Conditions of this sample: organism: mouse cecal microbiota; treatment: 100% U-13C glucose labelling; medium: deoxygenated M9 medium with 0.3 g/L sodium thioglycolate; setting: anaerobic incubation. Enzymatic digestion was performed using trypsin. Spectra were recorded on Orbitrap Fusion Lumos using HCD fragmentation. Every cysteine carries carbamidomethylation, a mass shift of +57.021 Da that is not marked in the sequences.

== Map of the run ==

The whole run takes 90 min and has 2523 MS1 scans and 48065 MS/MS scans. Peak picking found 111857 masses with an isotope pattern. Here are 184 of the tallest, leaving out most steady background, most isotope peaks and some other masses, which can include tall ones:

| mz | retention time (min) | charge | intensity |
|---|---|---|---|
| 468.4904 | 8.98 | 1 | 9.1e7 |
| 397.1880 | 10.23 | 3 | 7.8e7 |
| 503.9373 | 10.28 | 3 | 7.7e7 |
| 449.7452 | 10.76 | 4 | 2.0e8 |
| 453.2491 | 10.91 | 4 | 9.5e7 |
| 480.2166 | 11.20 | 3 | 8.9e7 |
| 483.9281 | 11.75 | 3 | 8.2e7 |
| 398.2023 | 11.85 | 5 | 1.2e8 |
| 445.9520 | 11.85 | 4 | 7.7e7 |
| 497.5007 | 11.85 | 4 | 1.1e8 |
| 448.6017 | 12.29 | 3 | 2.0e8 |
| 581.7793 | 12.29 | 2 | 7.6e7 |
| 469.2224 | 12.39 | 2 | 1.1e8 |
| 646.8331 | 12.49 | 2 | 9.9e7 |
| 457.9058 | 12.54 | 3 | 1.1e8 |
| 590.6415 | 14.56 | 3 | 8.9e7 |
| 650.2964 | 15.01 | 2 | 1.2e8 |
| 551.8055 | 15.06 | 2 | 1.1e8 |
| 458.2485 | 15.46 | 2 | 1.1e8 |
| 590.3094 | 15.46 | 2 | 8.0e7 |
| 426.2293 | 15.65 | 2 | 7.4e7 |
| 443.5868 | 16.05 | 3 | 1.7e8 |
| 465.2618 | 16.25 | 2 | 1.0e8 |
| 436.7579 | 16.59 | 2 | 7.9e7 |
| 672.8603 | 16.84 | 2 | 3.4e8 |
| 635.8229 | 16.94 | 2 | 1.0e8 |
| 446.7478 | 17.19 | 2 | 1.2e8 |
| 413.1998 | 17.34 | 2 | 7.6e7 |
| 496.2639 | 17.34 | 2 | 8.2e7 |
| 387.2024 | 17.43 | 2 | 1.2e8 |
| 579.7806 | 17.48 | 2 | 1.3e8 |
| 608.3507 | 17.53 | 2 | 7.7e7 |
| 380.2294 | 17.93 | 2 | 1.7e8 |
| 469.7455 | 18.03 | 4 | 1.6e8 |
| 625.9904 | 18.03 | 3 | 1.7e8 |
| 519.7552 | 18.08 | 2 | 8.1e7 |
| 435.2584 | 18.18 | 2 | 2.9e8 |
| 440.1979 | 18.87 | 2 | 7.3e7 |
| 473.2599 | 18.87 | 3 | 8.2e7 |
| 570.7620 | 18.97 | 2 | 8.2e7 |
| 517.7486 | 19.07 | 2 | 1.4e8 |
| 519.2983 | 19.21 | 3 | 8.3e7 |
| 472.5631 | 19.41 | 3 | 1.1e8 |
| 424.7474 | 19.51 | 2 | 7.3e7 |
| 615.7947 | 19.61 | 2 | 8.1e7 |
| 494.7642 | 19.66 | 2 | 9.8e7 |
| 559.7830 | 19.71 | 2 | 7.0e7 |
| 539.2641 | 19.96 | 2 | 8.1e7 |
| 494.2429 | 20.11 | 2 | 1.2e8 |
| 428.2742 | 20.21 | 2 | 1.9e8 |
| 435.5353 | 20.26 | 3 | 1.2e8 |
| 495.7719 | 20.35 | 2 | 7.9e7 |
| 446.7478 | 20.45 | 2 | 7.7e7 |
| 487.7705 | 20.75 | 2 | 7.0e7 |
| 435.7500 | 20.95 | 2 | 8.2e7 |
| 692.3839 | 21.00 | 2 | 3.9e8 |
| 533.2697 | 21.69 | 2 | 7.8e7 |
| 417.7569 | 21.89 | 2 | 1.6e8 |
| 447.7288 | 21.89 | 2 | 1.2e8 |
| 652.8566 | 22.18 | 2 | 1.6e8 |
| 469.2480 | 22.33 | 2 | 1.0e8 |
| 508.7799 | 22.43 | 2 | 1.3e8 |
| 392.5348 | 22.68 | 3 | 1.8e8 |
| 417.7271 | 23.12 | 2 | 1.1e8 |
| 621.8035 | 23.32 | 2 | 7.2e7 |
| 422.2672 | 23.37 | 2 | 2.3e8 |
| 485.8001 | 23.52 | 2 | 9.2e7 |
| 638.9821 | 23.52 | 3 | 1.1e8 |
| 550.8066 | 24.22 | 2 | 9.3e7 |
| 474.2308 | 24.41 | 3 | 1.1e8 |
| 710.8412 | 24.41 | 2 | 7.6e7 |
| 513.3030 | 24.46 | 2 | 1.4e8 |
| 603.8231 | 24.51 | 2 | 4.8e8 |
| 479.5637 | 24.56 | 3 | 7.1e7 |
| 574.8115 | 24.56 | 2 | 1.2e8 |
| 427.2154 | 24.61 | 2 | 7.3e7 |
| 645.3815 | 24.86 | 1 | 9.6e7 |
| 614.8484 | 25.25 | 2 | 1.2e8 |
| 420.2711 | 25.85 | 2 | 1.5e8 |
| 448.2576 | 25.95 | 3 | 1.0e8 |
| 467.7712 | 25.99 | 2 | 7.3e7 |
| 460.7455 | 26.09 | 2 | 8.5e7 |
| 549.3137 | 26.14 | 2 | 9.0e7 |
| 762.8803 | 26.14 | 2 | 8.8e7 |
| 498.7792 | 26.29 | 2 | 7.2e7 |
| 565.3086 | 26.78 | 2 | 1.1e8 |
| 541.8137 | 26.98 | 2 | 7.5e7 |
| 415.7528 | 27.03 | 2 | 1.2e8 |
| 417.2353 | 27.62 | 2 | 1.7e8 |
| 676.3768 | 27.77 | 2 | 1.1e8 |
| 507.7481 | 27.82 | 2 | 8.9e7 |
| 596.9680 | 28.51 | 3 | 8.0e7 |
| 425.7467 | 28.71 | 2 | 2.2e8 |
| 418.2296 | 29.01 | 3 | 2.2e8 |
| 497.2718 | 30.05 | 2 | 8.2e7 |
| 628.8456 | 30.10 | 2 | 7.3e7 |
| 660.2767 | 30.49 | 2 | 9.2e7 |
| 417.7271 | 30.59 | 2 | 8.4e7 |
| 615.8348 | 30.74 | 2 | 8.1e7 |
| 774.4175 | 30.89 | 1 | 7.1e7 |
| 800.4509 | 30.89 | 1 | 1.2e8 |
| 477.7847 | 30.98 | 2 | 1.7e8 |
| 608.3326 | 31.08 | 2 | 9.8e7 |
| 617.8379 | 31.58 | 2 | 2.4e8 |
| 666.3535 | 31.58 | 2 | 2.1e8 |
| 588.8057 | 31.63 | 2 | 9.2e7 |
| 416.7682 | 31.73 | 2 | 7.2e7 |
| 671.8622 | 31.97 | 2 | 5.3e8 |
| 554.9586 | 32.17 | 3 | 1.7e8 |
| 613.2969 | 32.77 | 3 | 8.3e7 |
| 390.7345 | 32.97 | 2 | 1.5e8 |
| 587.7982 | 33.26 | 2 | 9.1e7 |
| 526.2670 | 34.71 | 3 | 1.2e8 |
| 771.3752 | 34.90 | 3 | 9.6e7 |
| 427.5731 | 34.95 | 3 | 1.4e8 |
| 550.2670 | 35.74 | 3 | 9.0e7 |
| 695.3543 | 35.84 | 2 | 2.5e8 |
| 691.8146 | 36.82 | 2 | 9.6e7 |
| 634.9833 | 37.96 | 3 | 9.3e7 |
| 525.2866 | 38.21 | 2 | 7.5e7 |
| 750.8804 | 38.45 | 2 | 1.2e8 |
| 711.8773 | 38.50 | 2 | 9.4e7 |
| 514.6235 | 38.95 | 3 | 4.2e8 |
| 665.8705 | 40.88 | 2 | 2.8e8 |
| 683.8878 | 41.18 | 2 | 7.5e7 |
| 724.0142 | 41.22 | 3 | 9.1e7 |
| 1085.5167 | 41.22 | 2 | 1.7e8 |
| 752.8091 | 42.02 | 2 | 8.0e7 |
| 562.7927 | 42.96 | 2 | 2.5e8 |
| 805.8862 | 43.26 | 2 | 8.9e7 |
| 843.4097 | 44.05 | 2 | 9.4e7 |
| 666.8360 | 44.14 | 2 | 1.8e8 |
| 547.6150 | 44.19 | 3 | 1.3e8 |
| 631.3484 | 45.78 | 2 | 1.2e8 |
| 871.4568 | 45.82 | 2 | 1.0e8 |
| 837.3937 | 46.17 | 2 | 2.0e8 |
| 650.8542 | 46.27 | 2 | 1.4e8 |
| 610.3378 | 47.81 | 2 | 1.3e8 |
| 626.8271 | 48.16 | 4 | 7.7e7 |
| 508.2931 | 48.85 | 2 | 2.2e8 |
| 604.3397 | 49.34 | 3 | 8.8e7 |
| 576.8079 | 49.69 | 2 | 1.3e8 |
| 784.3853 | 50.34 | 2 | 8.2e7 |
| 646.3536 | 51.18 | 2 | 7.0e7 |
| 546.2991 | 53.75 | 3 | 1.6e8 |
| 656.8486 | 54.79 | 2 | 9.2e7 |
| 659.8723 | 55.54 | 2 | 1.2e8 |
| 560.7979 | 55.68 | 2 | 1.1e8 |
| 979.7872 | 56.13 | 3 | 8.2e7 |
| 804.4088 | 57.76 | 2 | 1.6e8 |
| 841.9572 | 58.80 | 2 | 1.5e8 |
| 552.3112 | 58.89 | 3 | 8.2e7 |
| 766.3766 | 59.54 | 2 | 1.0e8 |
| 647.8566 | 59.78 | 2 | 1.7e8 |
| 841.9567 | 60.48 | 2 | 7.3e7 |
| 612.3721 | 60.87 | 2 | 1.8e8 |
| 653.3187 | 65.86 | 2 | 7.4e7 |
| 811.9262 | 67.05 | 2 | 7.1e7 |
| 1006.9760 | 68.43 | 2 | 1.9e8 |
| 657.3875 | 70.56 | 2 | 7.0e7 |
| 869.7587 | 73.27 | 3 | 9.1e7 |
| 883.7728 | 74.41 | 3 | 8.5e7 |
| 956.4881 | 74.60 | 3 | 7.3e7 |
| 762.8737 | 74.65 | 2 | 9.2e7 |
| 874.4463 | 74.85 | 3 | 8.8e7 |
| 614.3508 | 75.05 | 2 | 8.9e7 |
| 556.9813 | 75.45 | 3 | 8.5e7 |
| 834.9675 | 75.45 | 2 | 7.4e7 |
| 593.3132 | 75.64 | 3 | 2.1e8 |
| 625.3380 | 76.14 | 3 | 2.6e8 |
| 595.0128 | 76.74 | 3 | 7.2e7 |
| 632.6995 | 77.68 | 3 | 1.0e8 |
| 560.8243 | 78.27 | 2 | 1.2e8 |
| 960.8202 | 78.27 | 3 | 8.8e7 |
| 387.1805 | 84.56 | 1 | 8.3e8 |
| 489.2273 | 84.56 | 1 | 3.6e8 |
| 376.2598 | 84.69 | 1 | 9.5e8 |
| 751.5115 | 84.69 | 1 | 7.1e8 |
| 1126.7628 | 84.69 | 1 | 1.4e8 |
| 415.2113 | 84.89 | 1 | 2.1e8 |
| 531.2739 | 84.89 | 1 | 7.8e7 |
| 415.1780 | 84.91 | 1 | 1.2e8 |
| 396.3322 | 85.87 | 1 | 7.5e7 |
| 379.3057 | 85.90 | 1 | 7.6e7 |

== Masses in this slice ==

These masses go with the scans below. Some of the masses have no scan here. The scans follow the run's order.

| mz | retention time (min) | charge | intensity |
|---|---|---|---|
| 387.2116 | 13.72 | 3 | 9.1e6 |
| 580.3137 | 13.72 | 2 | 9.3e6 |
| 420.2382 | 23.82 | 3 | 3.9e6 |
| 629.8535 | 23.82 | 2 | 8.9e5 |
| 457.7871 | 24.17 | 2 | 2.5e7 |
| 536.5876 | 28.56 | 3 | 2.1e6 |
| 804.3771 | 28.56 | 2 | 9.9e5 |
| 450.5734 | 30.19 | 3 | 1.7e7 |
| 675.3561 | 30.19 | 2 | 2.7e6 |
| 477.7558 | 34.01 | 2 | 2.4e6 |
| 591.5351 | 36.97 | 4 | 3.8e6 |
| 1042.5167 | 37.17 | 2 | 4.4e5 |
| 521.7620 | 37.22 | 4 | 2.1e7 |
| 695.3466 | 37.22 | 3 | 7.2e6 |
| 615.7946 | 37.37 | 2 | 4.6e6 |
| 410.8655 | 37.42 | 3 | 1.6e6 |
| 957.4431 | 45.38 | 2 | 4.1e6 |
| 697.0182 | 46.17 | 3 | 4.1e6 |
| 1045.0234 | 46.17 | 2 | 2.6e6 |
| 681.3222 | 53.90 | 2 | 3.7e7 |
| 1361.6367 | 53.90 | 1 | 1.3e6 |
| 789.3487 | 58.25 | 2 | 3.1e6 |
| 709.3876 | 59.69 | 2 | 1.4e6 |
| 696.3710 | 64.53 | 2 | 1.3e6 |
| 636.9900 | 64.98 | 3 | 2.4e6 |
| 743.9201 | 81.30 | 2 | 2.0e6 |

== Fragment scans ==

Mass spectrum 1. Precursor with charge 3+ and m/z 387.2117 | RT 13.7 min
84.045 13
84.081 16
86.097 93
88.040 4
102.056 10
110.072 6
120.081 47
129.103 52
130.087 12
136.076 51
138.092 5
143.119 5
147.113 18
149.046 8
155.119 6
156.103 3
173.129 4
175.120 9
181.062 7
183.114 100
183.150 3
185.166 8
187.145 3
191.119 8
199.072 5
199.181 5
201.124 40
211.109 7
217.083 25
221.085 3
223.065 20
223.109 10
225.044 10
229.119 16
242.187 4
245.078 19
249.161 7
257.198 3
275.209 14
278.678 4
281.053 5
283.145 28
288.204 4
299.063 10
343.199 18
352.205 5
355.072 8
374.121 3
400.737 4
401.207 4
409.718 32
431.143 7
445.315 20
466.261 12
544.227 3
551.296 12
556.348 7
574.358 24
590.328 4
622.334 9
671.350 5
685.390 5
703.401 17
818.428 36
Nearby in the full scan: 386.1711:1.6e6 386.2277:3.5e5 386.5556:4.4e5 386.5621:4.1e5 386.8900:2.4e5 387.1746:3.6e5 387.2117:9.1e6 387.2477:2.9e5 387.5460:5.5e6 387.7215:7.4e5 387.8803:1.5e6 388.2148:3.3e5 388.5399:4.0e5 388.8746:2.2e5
Best candidate: EVIDEEGLKK
Probability correct: 0.99
Peak labels: 84.045 is E-H2O immonium | 84.081 is K-NH3 immonium | 86.097 is L/I immonium | 88.040 is D immonium | 102.056 is a1 | 129.103 is y1-H2O | 130.087 is y1-NH3 | 147.113 is y1 | 201.124 is a2 | 211.109 is b2-H2O | 217.083 is int(DE-CO) | 229.119 is b2 | 242.187 is int(LK) | 245.078 is int(DE) | 257.198 is y2-H2O | 275.209 is y2 | 278.678 is y5-H2O²⁺ | 343.199 is y6-H2O²⁺ | 352.205 is y6²⁺ | 374.121 is int(DEE) | 401.207 is y7-NH3²⁺ | 409.718 is y7²⁺ | 431.143 is int(DEEG) | 445.315 is y4 | 466.261 is y8²⁺ | 556.348 is y5-H2O | 574.358 is y5 | 685.390 is y6-H2O | 703.401 is y6 | 818.428 is y7

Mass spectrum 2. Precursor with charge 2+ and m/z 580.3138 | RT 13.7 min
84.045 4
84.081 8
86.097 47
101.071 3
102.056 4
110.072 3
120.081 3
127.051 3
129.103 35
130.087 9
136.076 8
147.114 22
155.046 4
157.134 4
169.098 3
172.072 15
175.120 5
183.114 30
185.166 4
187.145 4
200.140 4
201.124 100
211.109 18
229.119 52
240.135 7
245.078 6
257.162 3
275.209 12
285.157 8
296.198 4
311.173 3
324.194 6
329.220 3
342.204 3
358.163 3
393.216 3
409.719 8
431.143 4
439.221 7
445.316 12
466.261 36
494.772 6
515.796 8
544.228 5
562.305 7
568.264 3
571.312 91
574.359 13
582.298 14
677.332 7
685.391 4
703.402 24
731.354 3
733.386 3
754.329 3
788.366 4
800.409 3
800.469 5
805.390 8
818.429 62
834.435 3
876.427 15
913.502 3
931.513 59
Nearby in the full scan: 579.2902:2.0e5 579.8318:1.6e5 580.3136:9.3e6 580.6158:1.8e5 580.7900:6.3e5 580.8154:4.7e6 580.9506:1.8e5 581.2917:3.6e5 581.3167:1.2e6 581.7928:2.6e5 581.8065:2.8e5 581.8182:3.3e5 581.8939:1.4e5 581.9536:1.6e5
The same neutral mass as scan 1, in a different charge state and at about the same time. Recurring here: scan 1's y1, y2, y4, y5, y6, y7, y7²⁺ and y8²⁺.
Best candidate: EVIDEEGLKK
Probability correct: 0.99
Peak labels: 84.045 is E-H2O immonium | 84.081 is K-NH3 immonium | 86.097 is L/I immonium | 102.056 is a1 | 129.103 is y1-H2O | 130.087 is y1-NH3 | 147.114 is y1 | 201.124 is a2 | 211.109 is b2-H2O | 229.119 is b2 | 245.078 is int(DE) | 275.209 is y2 | 324.194 is b3-H2O | 342.204 is b3 | 358.163 is int(IDE) | 409.719 is y7²⁺ | 431.143 is int(DEEG) | 439.221 is b4-H2O | 445.316 is y4 | 466.261 is y8²⁺ | 515.796 is y9²⁺ | 568.264 is b5-H2O | 571.312 is parent-H2O²⁺ | 574.359 is y5 | 685.391 is y6-H2O | 703.402 is y6 | 754.329 is b7-H2O | 818.429 is y7 | 913.502 is y8-H2O | 931.513 is y8

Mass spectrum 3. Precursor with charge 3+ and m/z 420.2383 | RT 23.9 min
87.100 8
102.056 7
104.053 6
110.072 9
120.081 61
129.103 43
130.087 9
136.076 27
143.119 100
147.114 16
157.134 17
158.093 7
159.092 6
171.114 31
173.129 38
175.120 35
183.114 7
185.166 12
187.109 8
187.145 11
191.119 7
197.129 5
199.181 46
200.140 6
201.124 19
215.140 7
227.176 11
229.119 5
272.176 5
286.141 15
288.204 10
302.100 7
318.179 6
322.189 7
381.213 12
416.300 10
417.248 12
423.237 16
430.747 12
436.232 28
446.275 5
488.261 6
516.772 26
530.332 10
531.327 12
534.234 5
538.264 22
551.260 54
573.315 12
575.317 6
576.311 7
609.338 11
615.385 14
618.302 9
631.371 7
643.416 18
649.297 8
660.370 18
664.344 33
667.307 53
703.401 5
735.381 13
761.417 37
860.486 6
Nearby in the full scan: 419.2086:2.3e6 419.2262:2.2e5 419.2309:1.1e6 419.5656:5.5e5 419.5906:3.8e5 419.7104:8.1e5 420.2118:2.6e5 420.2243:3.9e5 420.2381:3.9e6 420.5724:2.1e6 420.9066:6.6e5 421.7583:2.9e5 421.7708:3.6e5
Best candidate: ILGDVTEDKIR
Probability correct: 0.99
Peak labels: 102.056 is E immonium | 158.093 is y1-NH3 | 175.120 is y1 | 199.181 is a2 | 200.140 is y3-NH3²⁺ | 227.176 is b2 | 286.141 is int(LGD) | 288.204 is y2 | 381.213 is y6²⁺ | 416.300 is y3 | 430.747 is y7²⁺ | 488.261 is y8²⁺ | 516.772 is y9²⁺ | 531.327 is y4 | 573.315 is y10²⁺ | 660.370 is y5 | 761.417 is y6 | 860.486 is y7

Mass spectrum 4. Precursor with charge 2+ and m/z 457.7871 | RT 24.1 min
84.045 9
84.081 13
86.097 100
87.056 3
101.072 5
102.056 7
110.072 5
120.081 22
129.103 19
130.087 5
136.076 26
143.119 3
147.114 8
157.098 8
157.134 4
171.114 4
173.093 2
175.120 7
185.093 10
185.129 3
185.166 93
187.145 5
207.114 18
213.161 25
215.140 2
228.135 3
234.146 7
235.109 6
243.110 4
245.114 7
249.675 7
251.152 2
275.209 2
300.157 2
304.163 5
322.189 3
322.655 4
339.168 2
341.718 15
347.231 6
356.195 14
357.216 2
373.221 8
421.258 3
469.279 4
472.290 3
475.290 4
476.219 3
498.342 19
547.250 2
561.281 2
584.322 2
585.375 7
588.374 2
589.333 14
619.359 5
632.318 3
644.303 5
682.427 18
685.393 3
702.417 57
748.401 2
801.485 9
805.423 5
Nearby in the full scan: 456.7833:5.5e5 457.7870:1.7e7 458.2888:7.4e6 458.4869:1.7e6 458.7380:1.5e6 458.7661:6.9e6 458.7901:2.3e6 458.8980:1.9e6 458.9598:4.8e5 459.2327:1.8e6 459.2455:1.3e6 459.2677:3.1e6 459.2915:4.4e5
Best candidate: LVLNQLSK
Probability correct: 0.99
Peak labels: 84.045 is Q-NH3 immonium | 84.081 is K-NH3 immonium | 86.097 is L/I immonium | 87.056 is N immonium | 101.072 is Q immonium | 129.103 is y1-H2O | 130.087 is y1-NH3 | 147.114 is y1 | 185.166 is a2 | 213.161 is b2 | 228.135 is int(LN) | 234.146 is y2 | 243.110 is int(NQ) | 347.231 is y3 | 356.195 is int(LNQ) | 469.279 is int(LNQL) | 475.290 is y4 | 589.333 is y5 | 685.393 is y6-NH3 | 702.417 is y6 | 801.485 is y7

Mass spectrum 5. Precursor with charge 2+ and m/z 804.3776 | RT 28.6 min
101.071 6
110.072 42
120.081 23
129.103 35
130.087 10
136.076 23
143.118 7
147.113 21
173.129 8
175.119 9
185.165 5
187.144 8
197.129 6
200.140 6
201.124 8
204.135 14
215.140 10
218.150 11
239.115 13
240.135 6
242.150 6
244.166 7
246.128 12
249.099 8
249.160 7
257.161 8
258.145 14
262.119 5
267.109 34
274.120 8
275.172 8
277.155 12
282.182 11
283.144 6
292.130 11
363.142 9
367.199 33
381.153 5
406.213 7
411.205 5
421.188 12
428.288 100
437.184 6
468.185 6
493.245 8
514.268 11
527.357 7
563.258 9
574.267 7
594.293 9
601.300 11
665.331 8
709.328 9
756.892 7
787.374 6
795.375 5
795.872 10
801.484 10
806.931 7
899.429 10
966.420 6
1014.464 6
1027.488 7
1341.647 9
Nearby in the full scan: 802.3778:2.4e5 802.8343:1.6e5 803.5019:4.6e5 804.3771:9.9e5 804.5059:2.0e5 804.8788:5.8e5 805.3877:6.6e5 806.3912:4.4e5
Best candidate: HENSIQSFATSMQK
Probability correct: 0.99
Peak labels: 101.071 is Q immonium | 110.072 is H immonium | 120.081 is F immonium | 129.103 is y1-H2O | 130.087 is y1-NH3 | 147.113 is y1 | 239.115 is a2 | 249.099 is b2-H2O | 257.161 is y2-H2O | 258.145 is y2-NH3 | 267.109 is b2 | 275.172 is y2 | 363.142 is b3-H2O | 381.153 is b3 | 406.213 is y3 | 468.185 is b4 | 493.245 is y4 | 563.258 is b5-H2O | 594.293 is y5 | 665.331 is y6 | 709.328 is b6 | 795.375 is parent-H2O²⁺ | 795.872 is parent-NH3²⁺ | 899.429 is y8 | 1014.464 is b9 | 1027.488 is y9 | 1341.647 is y12

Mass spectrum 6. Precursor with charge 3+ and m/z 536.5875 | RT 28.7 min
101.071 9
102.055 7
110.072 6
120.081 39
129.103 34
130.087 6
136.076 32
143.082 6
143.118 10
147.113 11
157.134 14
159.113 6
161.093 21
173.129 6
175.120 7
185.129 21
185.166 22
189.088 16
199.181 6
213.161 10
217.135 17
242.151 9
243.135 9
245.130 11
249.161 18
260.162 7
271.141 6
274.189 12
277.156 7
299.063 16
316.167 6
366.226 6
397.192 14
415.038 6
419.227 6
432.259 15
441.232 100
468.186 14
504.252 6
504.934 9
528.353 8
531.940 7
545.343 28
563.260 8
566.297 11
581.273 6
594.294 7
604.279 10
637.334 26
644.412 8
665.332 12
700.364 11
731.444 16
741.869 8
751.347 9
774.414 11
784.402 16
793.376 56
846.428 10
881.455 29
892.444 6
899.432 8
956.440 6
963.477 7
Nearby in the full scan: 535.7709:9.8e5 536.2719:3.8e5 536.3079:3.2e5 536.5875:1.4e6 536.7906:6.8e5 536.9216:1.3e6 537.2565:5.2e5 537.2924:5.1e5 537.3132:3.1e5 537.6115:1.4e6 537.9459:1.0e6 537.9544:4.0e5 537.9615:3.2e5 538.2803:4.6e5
Same neutral mass as scan 5, in a different charge state and at about the same time. Shared peaks include scan 5's b4, y1, y5, y6 and y8.
Best candidate: HENSIQSFATSMQK
Probability correct: 0.90
Peak labels: 101.071 is Q immonium | 102.055 is E immonium | 110.072 is H immonium | 120.081 is F immonium | 129.103 is y1-H2O | 130.087 is y1-NH3 | 147.113 is y1 | 468.186 is b4 | 563.260 is b5-H2O | 581.273 is b5 | 594.294 is y5 | 665.332 is y6 | 899.432 is y8
Apparently also in the isolation window: TSPFAFTGNK/2 at m/z 535.27, with 189.088 is b2 | 419.227 is y4 | 566.297 is y5 | 637.334 is y6 | 784.402 is y7 | 881.455 is y8

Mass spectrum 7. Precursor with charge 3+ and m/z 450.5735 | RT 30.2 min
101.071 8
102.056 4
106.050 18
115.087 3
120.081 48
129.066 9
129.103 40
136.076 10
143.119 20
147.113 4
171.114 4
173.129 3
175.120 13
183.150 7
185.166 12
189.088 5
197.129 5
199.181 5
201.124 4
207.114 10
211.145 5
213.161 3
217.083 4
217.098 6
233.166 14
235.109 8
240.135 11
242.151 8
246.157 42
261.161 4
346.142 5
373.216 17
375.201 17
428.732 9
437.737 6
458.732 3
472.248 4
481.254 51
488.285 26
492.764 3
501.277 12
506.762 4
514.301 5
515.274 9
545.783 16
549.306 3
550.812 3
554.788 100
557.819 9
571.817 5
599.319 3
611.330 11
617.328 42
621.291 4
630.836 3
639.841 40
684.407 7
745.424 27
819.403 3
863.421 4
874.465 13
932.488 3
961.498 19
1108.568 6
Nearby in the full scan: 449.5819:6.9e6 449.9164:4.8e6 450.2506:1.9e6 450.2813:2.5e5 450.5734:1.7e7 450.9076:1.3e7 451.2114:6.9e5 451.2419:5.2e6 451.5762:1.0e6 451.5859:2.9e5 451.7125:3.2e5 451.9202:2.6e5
Best candidate: AGIFSEKELEAR
Probability correct: 0.99
Peak labels: 101.071 is a2 | 102.056 is E immonium | 120.081 is F immonium | 129.066 is b2 | 143.119 is int(GI-CO) | 171.114 is int(GI) | 175.120 is y1 | 189.088 is int(SE-CO) | 207.114 is int(FS-CO) | 217.083 is int(SE) | 217.098 is int(FS-H2O) | 233.166 is int(IF-CO) | 235.109 is int(FS) | 242.151 is b3 | 246.157 is y2 | 261.161 is int(IF) | 373.216 is y6²⁺ | 375.201 is y3 | 428.732 is y7-H2O²⁺ | 437.737 is y7²⁺ | 472.248 is y8-H2O²⁺ | 481.254 is y8²⁺ | 488.285 is y4 | 545.783 is y9-H2O²⁺ | 554.788 is y9²⁺ | 599.319 is y5-H2O | 611.330 is y10²⁺ | 617.328 is y5 | 630.836 is y11-H2O²⁺ | 639.841 is y11²⁺ | 745.424 is y6 | 874.465 is y7 | 961.498 is y8 | 1108.568 is y9

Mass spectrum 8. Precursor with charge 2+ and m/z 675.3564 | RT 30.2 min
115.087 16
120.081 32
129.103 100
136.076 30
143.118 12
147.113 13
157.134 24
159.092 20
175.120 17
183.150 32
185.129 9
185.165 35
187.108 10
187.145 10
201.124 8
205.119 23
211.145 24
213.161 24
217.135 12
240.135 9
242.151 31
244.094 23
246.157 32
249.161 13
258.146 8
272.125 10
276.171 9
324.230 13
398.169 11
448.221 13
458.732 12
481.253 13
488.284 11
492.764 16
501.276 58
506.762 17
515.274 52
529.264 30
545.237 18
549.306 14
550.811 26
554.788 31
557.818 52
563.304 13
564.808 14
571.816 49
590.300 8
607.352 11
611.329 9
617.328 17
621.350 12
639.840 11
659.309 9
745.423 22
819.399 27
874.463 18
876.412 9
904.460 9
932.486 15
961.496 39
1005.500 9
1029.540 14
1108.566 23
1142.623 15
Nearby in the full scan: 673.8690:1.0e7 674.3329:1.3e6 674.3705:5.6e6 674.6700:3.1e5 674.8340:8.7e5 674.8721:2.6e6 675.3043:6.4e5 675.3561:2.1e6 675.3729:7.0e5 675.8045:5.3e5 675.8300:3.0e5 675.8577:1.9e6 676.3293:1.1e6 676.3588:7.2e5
The same neutral mass as scan 7, at another charge and at about the same time. Recurring here: that scan's y6, y7, y8, y8²⁺, y9, y9²⁺, y10²⁺ and y11²⁺.
Best candidate: AGIFSEKELEAR
Probability correct: 0.99
Peak labels: 120.081 is F immonium | 175.120 is y1 | 242.151 is b3 | 246.157 is y2 | 481.253 is y8²⁺ | 488.284 is y4 | 554.788 is y9²⁺ | 611.329 is y10²⁺ | 617.328 is y5 | 639.840 is y11²⁺ | 745.423 is y6 | 874.463 is y7 | 961.496 is y8 | 1108.566 is y9

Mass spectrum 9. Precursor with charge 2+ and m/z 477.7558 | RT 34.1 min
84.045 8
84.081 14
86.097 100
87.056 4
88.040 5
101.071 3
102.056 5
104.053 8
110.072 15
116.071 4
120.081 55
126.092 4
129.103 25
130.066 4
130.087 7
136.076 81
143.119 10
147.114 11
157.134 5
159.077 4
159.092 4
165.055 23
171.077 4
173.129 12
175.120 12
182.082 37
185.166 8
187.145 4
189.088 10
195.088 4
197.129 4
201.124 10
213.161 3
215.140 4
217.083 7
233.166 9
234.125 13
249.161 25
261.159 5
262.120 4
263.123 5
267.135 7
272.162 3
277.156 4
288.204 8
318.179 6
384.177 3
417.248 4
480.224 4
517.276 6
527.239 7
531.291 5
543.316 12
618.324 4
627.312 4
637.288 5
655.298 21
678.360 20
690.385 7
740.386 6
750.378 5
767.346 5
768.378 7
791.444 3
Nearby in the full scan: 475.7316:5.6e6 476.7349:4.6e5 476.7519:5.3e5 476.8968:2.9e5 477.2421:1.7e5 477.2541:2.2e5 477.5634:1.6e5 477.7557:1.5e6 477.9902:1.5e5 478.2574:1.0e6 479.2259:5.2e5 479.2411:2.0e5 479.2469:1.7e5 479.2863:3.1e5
Best candidate: YLFNVGGGK
Probability correct: 0.99
Peak labels: 84.081 is K-NH3 immonium | 86.097 is L/I immonium | 87.056 is N immonium | 120.081 is F immonium | 129.103 is y1-H2O | 130.087 is y1-NH3 | 136.076 is Y immonium | 147.114 is y1 | 234.125 is int(FN-CO) | 249.161 is a2 | 261.159 is y3 | 262.120 is int(FN) | 277.156 is b2 | 318.179 is y4 | 417.248 is y5 | 531.291 is y6 | 678.360 is y7 | 791.444 is y8

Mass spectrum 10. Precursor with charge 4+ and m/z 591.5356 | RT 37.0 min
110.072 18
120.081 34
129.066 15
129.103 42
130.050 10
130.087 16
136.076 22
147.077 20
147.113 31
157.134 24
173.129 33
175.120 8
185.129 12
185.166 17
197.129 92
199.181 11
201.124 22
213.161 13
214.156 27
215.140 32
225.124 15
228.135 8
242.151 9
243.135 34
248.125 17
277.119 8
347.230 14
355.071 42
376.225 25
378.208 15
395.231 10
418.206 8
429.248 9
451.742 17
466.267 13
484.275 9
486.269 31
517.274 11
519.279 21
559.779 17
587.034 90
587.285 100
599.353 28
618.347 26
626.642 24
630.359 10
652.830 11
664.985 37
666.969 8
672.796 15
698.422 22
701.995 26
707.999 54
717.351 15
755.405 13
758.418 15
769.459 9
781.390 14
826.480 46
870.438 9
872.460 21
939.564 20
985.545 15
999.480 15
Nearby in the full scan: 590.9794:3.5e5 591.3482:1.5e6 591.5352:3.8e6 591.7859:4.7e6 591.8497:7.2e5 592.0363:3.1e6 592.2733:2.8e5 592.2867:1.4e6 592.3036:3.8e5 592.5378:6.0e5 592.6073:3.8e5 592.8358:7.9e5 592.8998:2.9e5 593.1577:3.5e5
Best candidate: QIEDGQMKESVSEFHVGDTVK
Probability correct: 0.99
Peak labels: 110.072 is H immonium | 120.081 is F immonium | 129.103 is y1-H2O | 130.087 is y1-NH3 | 147.113 is y1 | 173.129 is int(TV-CO) | 201.124 is int(TV) | 214.156 is a2 | 225.124 is b2-NH3 | 242.151 is b2 | 277.119 is int(EF) | 347.230 is y3 | 378.208 is y7²⁺ | 451.742 is y8²⁺ | 519.279 is y5 | 559.779 is y10²⁺ | 587.034 is parent-H2O⁴⁺ | 587.285 is parent-NH3⁴⁺ | 618.347 is y6 | 626.642 is y17³⁺ | 652.830 is y12²⁺ | 664.985 is y18³⁺ | 707.999 is y19³⁺ | 717.351 is y13²⁺ | 755.405 is y7
Apparently also in the isolation window: ELIGAVIGPQGK/2 at m/z 591.35, with 243.135 is b2 | 429.248 is y4 | 484.275 is b5 | 486.269 is y5 | 599.353 is y6 | 698.422 is y7 | 769.459 is y8 | 826.480 is y9 | 939.564 is y10

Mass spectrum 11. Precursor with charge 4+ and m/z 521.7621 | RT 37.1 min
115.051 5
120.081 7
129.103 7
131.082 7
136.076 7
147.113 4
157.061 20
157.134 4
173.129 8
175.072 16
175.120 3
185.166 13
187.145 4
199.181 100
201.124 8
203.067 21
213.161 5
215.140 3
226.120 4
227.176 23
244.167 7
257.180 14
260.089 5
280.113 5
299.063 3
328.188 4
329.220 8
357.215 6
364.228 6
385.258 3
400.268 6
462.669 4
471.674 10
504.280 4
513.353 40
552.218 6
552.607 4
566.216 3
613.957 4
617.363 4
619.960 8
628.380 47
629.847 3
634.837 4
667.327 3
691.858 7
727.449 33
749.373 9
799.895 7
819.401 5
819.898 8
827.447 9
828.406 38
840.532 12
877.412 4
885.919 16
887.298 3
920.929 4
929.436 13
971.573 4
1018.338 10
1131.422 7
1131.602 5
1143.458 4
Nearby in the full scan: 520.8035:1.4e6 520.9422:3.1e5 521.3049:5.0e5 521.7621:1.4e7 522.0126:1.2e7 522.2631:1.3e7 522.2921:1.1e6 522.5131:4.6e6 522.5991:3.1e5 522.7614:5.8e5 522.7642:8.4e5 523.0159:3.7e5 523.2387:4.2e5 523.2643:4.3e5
Best candidate: IISDGTDNHCMLVDLRPK
Probability correct: 0.99
Peak labels: 129.103 is y1-H2O | 147.113 is y1 | 173.129 is int(IS-CO) | 175.072 is int(SD-CO) | 185.166 is int(LV-CO) | 199.181 is a2 | 201.124 is int(IS) | 203.067 is int(SD) | 213.161 is int(LV) | 227.176 is b2 | 244.167 is y2 | 257.180 is y4²⁺ | 260.089 is int(SDG) | 328.188 is int(LVD) | 364.228 is y6²⁺ | 400.268 is y3 | 513.353 is y4 | 552.607 is y14³⁺ | 619.960 is y16³⁺ | 628.380 is y5 | 634.837 is y10²⁺ | 691.858 is y11²⁺ | 727.449 is y6 | 749.373 is y12²⁺ | 799.895 is y13²⁺ | 819.401 is y14-H2O²⁺ | 819.898 is y14-NH3²⁺ | 828.406 is y14²⁺ | 840.532 is y7 | 877.412 is y15-NH3²⁺ | 885.919 is y15²⁺ | 929.436 is y16²⁺ | 971.573 is y8 | 1131.602 is y9

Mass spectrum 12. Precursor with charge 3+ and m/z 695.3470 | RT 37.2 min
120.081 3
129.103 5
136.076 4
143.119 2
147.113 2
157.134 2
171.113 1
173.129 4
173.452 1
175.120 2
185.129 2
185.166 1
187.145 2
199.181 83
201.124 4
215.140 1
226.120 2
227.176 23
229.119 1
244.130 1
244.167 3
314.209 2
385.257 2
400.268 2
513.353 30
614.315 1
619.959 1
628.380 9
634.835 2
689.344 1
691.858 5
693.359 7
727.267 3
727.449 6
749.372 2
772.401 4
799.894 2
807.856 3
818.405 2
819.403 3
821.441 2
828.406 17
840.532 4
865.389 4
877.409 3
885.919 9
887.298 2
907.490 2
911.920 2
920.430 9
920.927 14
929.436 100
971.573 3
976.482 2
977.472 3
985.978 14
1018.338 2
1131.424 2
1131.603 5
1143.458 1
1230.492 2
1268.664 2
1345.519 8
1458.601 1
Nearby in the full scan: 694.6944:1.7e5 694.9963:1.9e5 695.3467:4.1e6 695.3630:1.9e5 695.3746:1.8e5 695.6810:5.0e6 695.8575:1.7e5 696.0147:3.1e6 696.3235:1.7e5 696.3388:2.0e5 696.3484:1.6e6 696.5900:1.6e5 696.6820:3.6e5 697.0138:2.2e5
Same neutral mass as scan 11, in a different charge state and at about the same time. Shared peaks include that scan's y10²⁺, y11²⁺, y12²⁺, y13²⁺, y14²⁺, y15²⁺, y16²⁺ and y16³⁺.
Best candidate: IISDGTDNHCMLVDLRPK
Probability correct: 0.99
Peak labels: 129.103 is y1-H2O | 147.113 is y1 | 173.129 is int(IS-CO) | 199.181 is a2 | 201.124 is int(IS) | 227.176 is b2 | 229.119 is int(DL) | 244.167 is y2 | 314.209 is b3 | 400.268 is y3 | 513.353 is y4 | 619.959 is y16³⁺ | 628.380 is y5 | 634.835 is y10²⁺ | 689.344 is parent-H2O³⁺ | 691.858 is y11²⁺ | 727.449 is y6 | 749.372 is y12²⁺ | 799.894 is y13²⁺ | 819.403 is y14-H2O²⁺ | 828.406 is y14²⁺ | 840.532 is y7 | 877.409 is y15-NH3²⁺ | 885.919 is y15²⁺ | 920.430 is y16-H2O²⁺ | 920.927 is y16-H2O²⁺ 13C | 929.436 is y16²⁺ | 971.573 is y8 | 977.472 is y17-NH3²⁺ | 985.978 is y17²⁺ | 1131.603 is y9 | 1268.664 is y10

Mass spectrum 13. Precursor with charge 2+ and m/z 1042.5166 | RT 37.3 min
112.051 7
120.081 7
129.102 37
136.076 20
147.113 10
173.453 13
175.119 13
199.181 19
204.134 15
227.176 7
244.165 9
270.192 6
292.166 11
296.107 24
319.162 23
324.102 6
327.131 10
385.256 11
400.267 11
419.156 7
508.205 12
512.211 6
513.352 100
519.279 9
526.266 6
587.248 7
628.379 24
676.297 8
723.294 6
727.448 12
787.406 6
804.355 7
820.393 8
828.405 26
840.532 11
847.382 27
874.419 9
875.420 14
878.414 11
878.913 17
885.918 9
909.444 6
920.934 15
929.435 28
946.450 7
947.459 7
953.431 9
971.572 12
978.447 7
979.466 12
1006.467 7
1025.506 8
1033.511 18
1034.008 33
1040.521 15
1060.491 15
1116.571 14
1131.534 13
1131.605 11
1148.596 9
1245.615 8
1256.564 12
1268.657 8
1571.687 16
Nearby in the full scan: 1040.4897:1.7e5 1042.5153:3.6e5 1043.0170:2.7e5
The same neutral mass as scan 12, in a different charge state and at about the same time. The peaks in common include that scan's y6, y7, y8, y9, y10, y14²⁺, y15²⁺ and y16²⁺.
Best candidate: IISDGTDNHCMLVDLRPK
Probability correct: 0.99
Peak labels: 129.102 is y1-H2O | 147.113 is y1 | 199.181 is a2 | 227.176 is b2 | 244.165 is y2 | 270.192 is int(LR) | 400.267 is y3 | 513.352 is y4 | 628.379 is y5 | 727.448 is y6 | 828.405 is y14²⁺ | 840.532 is y7 | 885.918 is y15²⁺ | 920.934 is b16²⁺ | 929.435 is y16²⁺ | 953.431 is b9 | 971.572 is y8 | 1033.511 is parent-H2O²⁺ | 1034.008 is parent-NH3²⁺ | 1131.605 is y9 | 1268.657 is y10 | 1571.687 is b14

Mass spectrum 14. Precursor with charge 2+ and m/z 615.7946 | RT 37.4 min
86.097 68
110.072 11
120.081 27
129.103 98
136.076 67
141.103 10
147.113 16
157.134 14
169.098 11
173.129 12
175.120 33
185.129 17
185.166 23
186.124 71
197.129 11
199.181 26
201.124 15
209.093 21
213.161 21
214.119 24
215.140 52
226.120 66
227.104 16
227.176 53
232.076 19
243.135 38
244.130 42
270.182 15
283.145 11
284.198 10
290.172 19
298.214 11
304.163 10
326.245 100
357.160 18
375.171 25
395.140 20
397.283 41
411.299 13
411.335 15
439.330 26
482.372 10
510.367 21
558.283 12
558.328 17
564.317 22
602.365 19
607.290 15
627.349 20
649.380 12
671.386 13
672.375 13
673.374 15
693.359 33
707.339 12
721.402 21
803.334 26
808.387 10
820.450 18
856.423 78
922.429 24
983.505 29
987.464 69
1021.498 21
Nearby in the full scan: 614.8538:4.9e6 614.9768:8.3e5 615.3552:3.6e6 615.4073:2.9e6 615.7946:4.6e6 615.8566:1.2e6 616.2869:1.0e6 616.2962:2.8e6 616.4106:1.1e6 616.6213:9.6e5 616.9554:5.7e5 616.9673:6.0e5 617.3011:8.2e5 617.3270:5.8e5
Best candidate: DKMYEFLER
Probability correct: 0.99
Peak labels: 86.097 is L/I immonium | 120.081 is F immonium | 136.076 is Y immonium | 175.120 is y1 | 226.120 is b2-H2O | 227.104 is b2-NH3 | 244.130 is b2 | 304.163 is y2 | 357.160 is b3-H2O | 375.171 is b3 | 558.283 is y8²⁺ | 564.317 is y4 | 607.290 is parent-NH3²⁺ | 693.359 is y5 | 856.423 is y6 | 987.464 is y7

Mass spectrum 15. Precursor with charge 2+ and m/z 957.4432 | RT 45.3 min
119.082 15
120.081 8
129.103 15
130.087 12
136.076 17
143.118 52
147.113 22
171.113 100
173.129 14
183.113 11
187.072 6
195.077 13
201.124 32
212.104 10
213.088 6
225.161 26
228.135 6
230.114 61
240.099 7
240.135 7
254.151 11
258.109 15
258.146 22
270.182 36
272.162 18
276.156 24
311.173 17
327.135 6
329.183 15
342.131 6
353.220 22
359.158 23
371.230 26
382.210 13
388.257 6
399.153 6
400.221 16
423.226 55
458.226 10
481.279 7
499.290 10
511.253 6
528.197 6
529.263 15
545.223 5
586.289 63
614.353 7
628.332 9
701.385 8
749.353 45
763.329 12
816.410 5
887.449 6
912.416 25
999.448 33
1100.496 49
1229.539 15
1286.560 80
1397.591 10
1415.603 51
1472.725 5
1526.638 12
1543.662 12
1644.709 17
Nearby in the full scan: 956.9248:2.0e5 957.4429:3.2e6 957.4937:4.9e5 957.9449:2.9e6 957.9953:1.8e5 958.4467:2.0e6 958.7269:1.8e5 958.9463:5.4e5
Best candidate: GLTGVAEGNITADEYM[Oxidation]EK
Probability correct: 0.60
Competing matches: GLTGAVEGNITADEYM[Oxidation]EK, probability 0.30
Peak labels (best match): 129.103 is y1-H2O | 130.087 is y1-NH3 | 136.076 is Y immonium | 143.118 is a2 | 147.113 is y1 | 171.113 is b2 | 228.135 is int(GVA) | 240.099 is int(AEG-H2O) | 254.151 is b3-H2O | 258.109 is int(AEG) | 258.146 is y2-H2O | 272.162 is b3 | 276.156 is y2 | 311.173 is b4-H2O | 329.183 is b4 | 371.230 is int(LTGV) | 400.221 is int(NITA) | 481.279 is b6-H2O | 499.290 is b6 | 628.332 is b7 | 1229.539 is y10 | 1286.560 is y11 | 1397.591 is y12-H2O | 1415.603 is y12

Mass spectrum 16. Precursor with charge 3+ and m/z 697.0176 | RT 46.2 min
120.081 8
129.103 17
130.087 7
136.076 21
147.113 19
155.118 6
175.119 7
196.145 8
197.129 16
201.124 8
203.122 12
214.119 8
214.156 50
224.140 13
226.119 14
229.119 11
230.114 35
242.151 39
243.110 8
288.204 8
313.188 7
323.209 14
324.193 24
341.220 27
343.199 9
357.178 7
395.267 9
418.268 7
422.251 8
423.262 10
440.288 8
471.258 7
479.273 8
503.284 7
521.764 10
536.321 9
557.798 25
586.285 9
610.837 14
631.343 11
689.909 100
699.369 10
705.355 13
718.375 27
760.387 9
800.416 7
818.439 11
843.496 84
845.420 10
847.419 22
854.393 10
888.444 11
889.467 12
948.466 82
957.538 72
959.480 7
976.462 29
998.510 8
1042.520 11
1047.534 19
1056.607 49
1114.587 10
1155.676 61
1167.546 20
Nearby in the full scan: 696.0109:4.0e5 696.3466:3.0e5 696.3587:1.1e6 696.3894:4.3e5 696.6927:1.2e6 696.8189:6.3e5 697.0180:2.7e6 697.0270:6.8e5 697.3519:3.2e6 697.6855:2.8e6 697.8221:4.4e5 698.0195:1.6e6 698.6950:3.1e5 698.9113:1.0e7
Best candidate: TQIQDLTNQVTESQEQVK
Probability correct: 0.99
Peak labels: 129.103 is y1-H2O | 130.087 is y1-NH3 | 147.113 is y1 | 230.114 is b2 | 343.199 is b3 | 357.178 is int(IQD) | 471.258 is b4 | 503.284 is y4 | 586.285 is b5 | 631.343 is y5 | 699.369 is b6 | 718.375 is y6 | 800.416 is b7 | 847.419 is y7 | 948.466 is y8 | 1042.520 is b9 | 1047.534 is y9

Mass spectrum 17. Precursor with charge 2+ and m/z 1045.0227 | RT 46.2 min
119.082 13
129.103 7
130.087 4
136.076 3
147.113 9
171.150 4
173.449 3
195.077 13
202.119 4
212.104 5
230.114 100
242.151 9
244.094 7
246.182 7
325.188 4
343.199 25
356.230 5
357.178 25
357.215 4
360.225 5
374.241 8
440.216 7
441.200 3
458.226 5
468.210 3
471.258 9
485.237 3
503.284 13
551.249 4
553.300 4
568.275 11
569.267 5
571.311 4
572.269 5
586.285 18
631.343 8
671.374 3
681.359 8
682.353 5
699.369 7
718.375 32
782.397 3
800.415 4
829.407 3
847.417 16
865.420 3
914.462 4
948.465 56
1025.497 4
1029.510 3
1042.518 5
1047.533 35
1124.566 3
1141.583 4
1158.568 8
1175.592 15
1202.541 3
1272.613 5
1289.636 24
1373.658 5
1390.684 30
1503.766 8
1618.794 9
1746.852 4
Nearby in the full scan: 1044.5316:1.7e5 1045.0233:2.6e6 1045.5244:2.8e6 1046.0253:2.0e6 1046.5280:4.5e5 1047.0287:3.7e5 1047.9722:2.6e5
The same neutral mass as scan 16, at another charge and at about the same time. The peaks in common include scan 16's b9, y1, y4, y5, y6, y7, y8 and y9.
Best candidate: TQIQDLTNQVTESQEQVK
Probability correct: 0.99
Peak labels: 129.103 is y1-H2O | 130.087 is y1-NH3 | 147.113 is y1 | 202.119 is a2 | 212.104 is b2-H2O | 230.114 is b2 | 242.151 is int(QI) | 244.094 is int(QD) | 246.182 is y2 | 325.188 is b3-H2O | 343.199 is b3 | 356.230 is y3-H2O | 357.178 is int(IQD) | 357.215 is y3-NH3 | 374.241 is y3 | 458.226 is int(QDLT) | 471.258 is b4 | 485.237 is int(QIQD) | 503.284 is y4 | 568.275 is b5-H2O | 586.285 is b5 | 631.343 is y5 | 671.374 is a6 | 681.359 is b6-H2O | 699.369 is b6 | 718.375 is y6 | 800.415 is b7 | 829.407 is y7-H2O | 847.417 is y7 | 865.420 is y15-NH3²⁺ | 914.462 is b8 | 948.465 is y8 | 1025.497 is b9-NH3 | 1042.518 is b9 | 1047.533 is y9 | 1124.566 is b10-NH3 | 1141.583 is b10 | 1158.568 is y10-NH3 | 1175.592 is y10 | 1272.613 is y11-NH3 | 1289.636 is y11 | 1373.658 is y12-NH3 | 1390.684 is y12 | 1503.766 is y13 | 1618.794 is y14 | 1746.852 is y15

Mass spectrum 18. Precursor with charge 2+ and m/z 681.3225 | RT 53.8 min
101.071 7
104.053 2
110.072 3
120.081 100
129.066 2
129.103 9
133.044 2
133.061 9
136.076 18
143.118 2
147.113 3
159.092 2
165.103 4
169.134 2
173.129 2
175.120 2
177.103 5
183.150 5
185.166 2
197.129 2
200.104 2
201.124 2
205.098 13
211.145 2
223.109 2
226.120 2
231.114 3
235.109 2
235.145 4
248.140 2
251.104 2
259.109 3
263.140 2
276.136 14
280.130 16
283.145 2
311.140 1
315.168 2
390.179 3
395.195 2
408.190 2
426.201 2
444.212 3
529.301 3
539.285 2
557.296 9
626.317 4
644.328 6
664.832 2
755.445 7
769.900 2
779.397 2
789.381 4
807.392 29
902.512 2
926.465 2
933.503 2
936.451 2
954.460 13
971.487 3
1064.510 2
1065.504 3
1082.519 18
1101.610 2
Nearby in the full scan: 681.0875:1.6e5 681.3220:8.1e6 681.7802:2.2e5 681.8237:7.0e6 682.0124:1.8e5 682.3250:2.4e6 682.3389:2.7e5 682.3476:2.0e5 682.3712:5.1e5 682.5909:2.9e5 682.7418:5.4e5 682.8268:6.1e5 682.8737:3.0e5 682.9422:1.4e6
Best candidate: KGEEISYFQFGG
Probability correct: 0.99
Peak labels: 101.071 is Q immonium | 120.081 is F immonium | 133.061 is y2 | 136.076 is Y immonium | 173.129 is int(IS-CO) | 177.103 is int(FG-CO) | 201.124 is int(IS) | 205.098 is int(FG) | 223.109 is int(SY-CO) | 248.140 is int(FQ-CO) | 251.104 is int(SY) | 276.136 is int(FQ) | 280.130 is y3 | 283.145 is int(YF-CO) | 311.140 is int(YF) | 315.168 is b3 | 390.179 is y4-H2O | 395.195 is b7-H2O²⁺ | 408.190 is y4 | 426.201 is b4-H2O | 444.212 is b4 | 529.301 is a5 | 539.285 is b5-H2O | 557.296 is b5 | 626.317 is b6-H2O | 644.328 is b6 | 779.397 is a7 | 789.381 is b7-H2O | 807.392 is b7 | 926.465 is a8 | 936.451 is b8-H2O | 954.460 is b8 | 1064.510 is b9-H2O | 1065.504 is b9-NH3 | 1082.519 is b9

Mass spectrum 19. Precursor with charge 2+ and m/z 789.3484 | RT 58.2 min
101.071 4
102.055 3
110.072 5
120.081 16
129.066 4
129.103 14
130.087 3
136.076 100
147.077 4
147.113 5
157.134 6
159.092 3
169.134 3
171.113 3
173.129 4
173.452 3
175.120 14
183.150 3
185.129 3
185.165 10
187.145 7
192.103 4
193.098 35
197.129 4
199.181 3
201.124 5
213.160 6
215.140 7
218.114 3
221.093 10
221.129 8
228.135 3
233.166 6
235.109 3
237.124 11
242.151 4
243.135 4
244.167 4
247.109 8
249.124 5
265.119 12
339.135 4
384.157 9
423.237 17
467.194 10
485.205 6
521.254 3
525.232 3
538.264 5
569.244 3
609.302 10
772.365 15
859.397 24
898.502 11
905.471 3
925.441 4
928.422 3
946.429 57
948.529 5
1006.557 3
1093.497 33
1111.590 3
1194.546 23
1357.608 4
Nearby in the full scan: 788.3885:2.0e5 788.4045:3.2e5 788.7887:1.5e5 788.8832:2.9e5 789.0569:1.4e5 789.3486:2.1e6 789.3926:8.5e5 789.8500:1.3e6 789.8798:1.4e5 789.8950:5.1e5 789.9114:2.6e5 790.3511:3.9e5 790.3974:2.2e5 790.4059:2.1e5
Best candidate: GYYTFSSYADTFR
Probability correct: 0.99
Peak labels: 120.081 is F immonium | 136.076 is Y immonium | 175.120 is y1 | 193.098 is a2 | 221.093 is b2 | 221.129 is int(TF-CO) | 235.109 is int(FS) | 237.124 is int(YT-CO) | 247.109 is int(YT-H2O) | 249.124 is int(TF) | 265.119 is int(YT) | 384.157 is b3 | 423.237 is y3 | 467.194 is b4-H2O | 485.205 is b4 | 538.264 is y4 | 609.302 is y5 | 772.365 is y6 | 859.397 is y7 | 928.422 is y8-H2O | 946.429 is y8 | 1093.497 is y9 | 1194.546 is y10 | 1357.608 is y11

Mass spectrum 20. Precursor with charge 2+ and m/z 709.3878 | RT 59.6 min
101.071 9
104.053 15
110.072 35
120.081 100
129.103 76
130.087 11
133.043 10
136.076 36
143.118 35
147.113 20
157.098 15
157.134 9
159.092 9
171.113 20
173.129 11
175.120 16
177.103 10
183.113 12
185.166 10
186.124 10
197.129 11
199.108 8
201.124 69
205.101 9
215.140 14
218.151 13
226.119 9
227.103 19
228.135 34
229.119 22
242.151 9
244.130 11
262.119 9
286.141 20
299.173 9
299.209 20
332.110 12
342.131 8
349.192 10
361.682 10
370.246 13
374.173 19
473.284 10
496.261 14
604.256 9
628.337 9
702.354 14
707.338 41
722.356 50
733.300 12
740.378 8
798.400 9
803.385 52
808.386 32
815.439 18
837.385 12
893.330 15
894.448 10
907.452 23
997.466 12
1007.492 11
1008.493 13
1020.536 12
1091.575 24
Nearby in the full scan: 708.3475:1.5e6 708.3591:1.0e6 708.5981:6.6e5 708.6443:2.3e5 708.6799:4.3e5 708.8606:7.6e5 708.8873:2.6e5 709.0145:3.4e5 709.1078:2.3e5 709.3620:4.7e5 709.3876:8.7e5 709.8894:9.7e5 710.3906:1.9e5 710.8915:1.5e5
Best candidate: GLGVALVTPFNSDK
Probability correct: 0.99
Peak labels: 120.081 is F immonium | 129.103 is y1-H2O | 130.087 is y1-NH3 | 143.118 is a2 | 147.113 is y1 | 171.113 is b2 | 228.135 is b3 | 244.130 is y2-H2O | 707.338 is y6 | 808.386 is y7 | 907.452 is y8 | 1020.536 is y9 | 1091.575 is y10

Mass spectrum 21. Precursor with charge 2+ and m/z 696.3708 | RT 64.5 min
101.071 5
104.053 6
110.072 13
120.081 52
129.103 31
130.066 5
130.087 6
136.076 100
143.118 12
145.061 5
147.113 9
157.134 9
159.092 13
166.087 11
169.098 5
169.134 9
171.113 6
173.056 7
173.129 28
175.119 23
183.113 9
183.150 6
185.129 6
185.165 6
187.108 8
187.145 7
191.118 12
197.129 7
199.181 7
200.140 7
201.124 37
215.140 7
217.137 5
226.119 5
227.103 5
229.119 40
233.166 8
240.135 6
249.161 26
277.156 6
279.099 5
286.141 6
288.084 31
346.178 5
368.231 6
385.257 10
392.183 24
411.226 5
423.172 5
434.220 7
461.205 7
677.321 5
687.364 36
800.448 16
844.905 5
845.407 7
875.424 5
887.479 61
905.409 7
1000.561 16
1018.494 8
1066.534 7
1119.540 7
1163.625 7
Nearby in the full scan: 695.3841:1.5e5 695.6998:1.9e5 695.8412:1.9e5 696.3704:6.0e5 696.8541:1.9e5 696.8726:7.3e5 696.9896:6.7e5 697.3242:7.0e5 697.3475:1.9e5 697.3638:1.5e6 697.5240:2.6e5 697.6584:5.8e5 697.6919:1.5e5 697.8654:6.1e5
Best candidate: IDYISLGNMPLR
Probability correct: 0.99
Peak labels: 104.053 is M immonium | 136.076 is Y immonium | 143.118 is int(LG-CO) | 171.113 is int(LG) | 175.119 is y1 | 201.124 is a2 | 229.119 is b2 | 249.161 is int(YI-CO) | 277.156 is int(YI) | 279.099 is int(DY) | 368.231 is y3-NH3 | 385.257 is y3 | 392.183 is b3 | 687.364 is y6 | 800.448 is y7 | 887.479 is y8 | 1000.561 is y9 | 1163.625 is y10

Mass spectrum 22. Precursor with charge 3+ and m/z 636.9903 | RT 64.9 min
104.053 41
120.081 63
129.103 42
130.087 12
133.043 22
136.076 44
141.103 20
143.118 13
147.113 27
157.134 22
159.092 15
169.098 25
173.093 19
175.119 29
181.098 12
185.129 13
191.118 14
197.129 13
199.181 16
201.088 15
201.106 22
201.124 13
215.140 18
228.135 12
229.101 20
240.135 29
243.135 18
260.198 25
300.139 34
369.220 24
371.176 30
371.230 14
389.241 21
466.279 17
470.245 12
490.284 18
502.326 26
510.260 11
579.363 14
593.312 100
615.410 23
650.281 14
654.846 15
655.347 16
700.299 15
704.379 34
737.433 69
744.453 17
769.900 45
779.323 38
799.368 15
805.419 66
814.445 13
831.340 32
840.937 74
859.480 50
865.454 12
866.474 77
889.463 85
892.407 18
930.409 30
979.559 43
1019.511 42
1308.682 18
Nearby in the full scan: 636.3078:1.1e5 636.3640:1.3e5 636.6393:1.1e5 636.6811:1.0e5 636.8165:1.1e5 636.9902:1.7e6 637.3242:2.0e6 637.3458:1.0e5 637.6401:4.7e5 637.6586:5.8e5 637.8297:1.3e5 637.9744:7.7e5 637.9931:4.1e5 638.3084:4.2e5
Best candidate: MPAAMVDDVLETGLYKR
Probability correct: 0.99
Peak labels: 104.053 is M immonium | 136.076 is Y immonium | 141.103 is int(PA-CO) | 169.098 is int(PA) | 175.119 is y1 | 201.106 is a2 | 215.140 is int(LE-CO) | 229.101 is b2 | 240.135 is int(PAA) | 243.135 is int(LE) | 300.139 is b3 | 369.220 is y6²⁺ | 371.176 is b4 | 466.279 is y3 | 470.245 is int(PAAMV) | 490.284 is y8²⁺ | 579.363 is y4 | 593.312 is y16³⁺ | 654.846 is y11²⁺ | 655.347 is y11²⁺ 13C | 704.379 is y12²⁺ | 737.433 is y6 | 769.900 is y13²⁺ | 805.419 is y14²⁺ | 831.340 is b8 | 840.937 is y15²⁺ | 866.474 is y7 | 889.463 is y16²⁺ | 930.409 is b9 | 979.559 is y8 | 1308.682 is y11
Apparently also in the isolation window: DKNYEELCDELIELK/3 at m/z 637.64, with 147.113 is y1 | 260.198 is y2 | 389.241 is y3 | 502.326 is y4 | 615.410 is y5 | 650.281 is b5 | 744.453 is y6 | 779.323 is b6 | 859.480 is y7 | 892.407 is b7 | 1019.511 is y8

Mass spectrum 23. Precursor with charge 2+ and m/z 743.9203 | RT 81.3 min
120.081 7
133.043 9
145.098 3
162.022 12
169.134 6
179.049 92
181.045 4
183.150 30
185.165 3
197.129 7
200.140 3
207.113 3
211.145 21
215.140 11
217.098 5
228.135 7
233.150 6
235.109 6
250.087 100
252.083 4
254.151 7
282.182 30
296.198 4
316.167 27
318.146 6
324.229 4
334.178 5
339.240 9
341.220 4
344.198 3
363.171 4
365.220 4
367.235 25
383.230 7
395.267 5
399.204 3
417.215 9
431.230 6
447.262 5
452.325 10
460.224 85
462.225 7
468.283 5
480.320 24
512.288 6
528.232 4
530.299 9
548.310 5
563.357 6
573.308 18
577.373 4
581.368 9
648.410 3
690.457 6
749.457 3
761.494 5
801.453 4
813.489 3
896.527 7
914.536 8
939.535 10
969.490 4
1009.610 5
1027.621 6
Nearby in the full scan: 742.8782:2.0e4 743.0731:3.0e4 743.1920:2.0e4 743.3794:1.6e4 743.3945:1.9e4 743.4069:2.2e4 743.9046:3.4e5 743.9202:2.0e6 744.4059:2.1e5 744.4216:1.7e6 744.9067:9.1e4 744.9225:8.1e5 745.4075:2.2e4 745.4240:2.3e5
Best candidate: FSVLTPVGLLPIAC
Probability correct: 0.99
Peak labels: 120.081 is F immonium | 133.043 is C(cam) immonium | 169.134 is int(PV-CO) | 179.049 is y1 | 183.150 is int(LP-CO) | 197.129 is int(PV) | 207.113 is a2 | 211.145 is int(LP) | 215.140 is int(LT) | 217.098 is b2-H2O | 235.109 is b2 | 250.087 is y2 | 254.151 is int(PVG) | 282.182 is int(PIA) | 316.167 is b3-H2O | 324.229 is int(LLP) | 334.178 is b3 | 363.171 is y3 | 367.235 is int(PVGL) | 395.267 is int(LPIA) | 447.262 is b4 | 460.224 is y4 | 480.320 is int(PVGLL) | 530.299 is b5-H2O | 548.310 is b5 | 573.308 is y5 | 577.373 is int(PVGLLP) | 801.453 is b8 | 896.527 is b9-H2O | 914.536 is b9 | 939.535 is y9 | 1009.610 is b10-H2O | 1027.621 is b10

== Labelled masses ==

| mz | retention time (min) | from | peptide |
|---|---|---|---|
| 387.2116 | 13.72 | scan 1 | EVIDEEGLKK |
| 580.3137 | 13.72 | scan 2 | EVIDEEGLKK |
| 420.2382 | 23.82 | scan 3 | ILGDVTEDKIR |
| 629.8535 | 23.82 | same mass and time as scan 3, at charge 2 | ILGDVTEDKIR |
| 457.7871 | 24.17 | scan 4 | LVLNQLSK |
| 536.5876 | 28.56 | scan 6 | HENSIQSFATSMQK |
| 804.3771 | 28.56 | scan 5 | HENSIQSFATSMQK |
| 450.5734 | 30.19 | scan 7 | AGIFSEKELEAR |
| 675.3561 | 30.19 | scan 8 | AGIFSEKELEAR |
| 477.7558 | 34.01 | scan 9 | YLFNVGGGK |
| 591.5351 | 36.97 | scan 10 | QIEDGQMKESVSEFHVGDTVK |
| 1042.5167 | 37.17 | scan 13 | IISDGTDNHCMLVDLRPK |
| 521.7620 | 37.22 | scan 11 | IISDGTDNHCMLVDLRPK |
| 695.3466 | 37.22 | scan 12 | IISDGTDNHCMLVDLRPK |
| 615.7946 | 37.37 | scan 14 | DKMYEFLER |
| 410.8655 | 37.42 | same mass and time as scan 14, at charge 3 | DKMYEFLER |
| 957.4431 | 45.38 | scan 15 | GLTGVAEGNITADEYM[Oxidation]EK (uncertain) |
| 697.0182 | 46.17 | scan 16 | TQIQDLTNQVTESQEQVK |
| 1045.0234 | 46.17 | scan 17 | TQIQDLTNQVTESQEQVK |
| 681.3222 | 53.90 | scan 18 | KGEEISYFQFGG |
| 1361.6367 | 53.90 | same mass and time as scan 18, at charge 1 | KGEEISYFQFGG |
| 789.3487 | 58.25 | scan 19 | GYYTFSSYADTFR |
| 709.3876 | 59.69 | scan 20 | GLGVALVTPFNSDK |
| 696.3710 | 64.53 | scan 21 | IDYISLGNMPLR |
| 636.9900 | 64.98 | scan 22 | MPAAMVDDVLETGLYKR |
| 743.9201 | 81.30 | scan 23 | FSVLTPVGLLPIAC |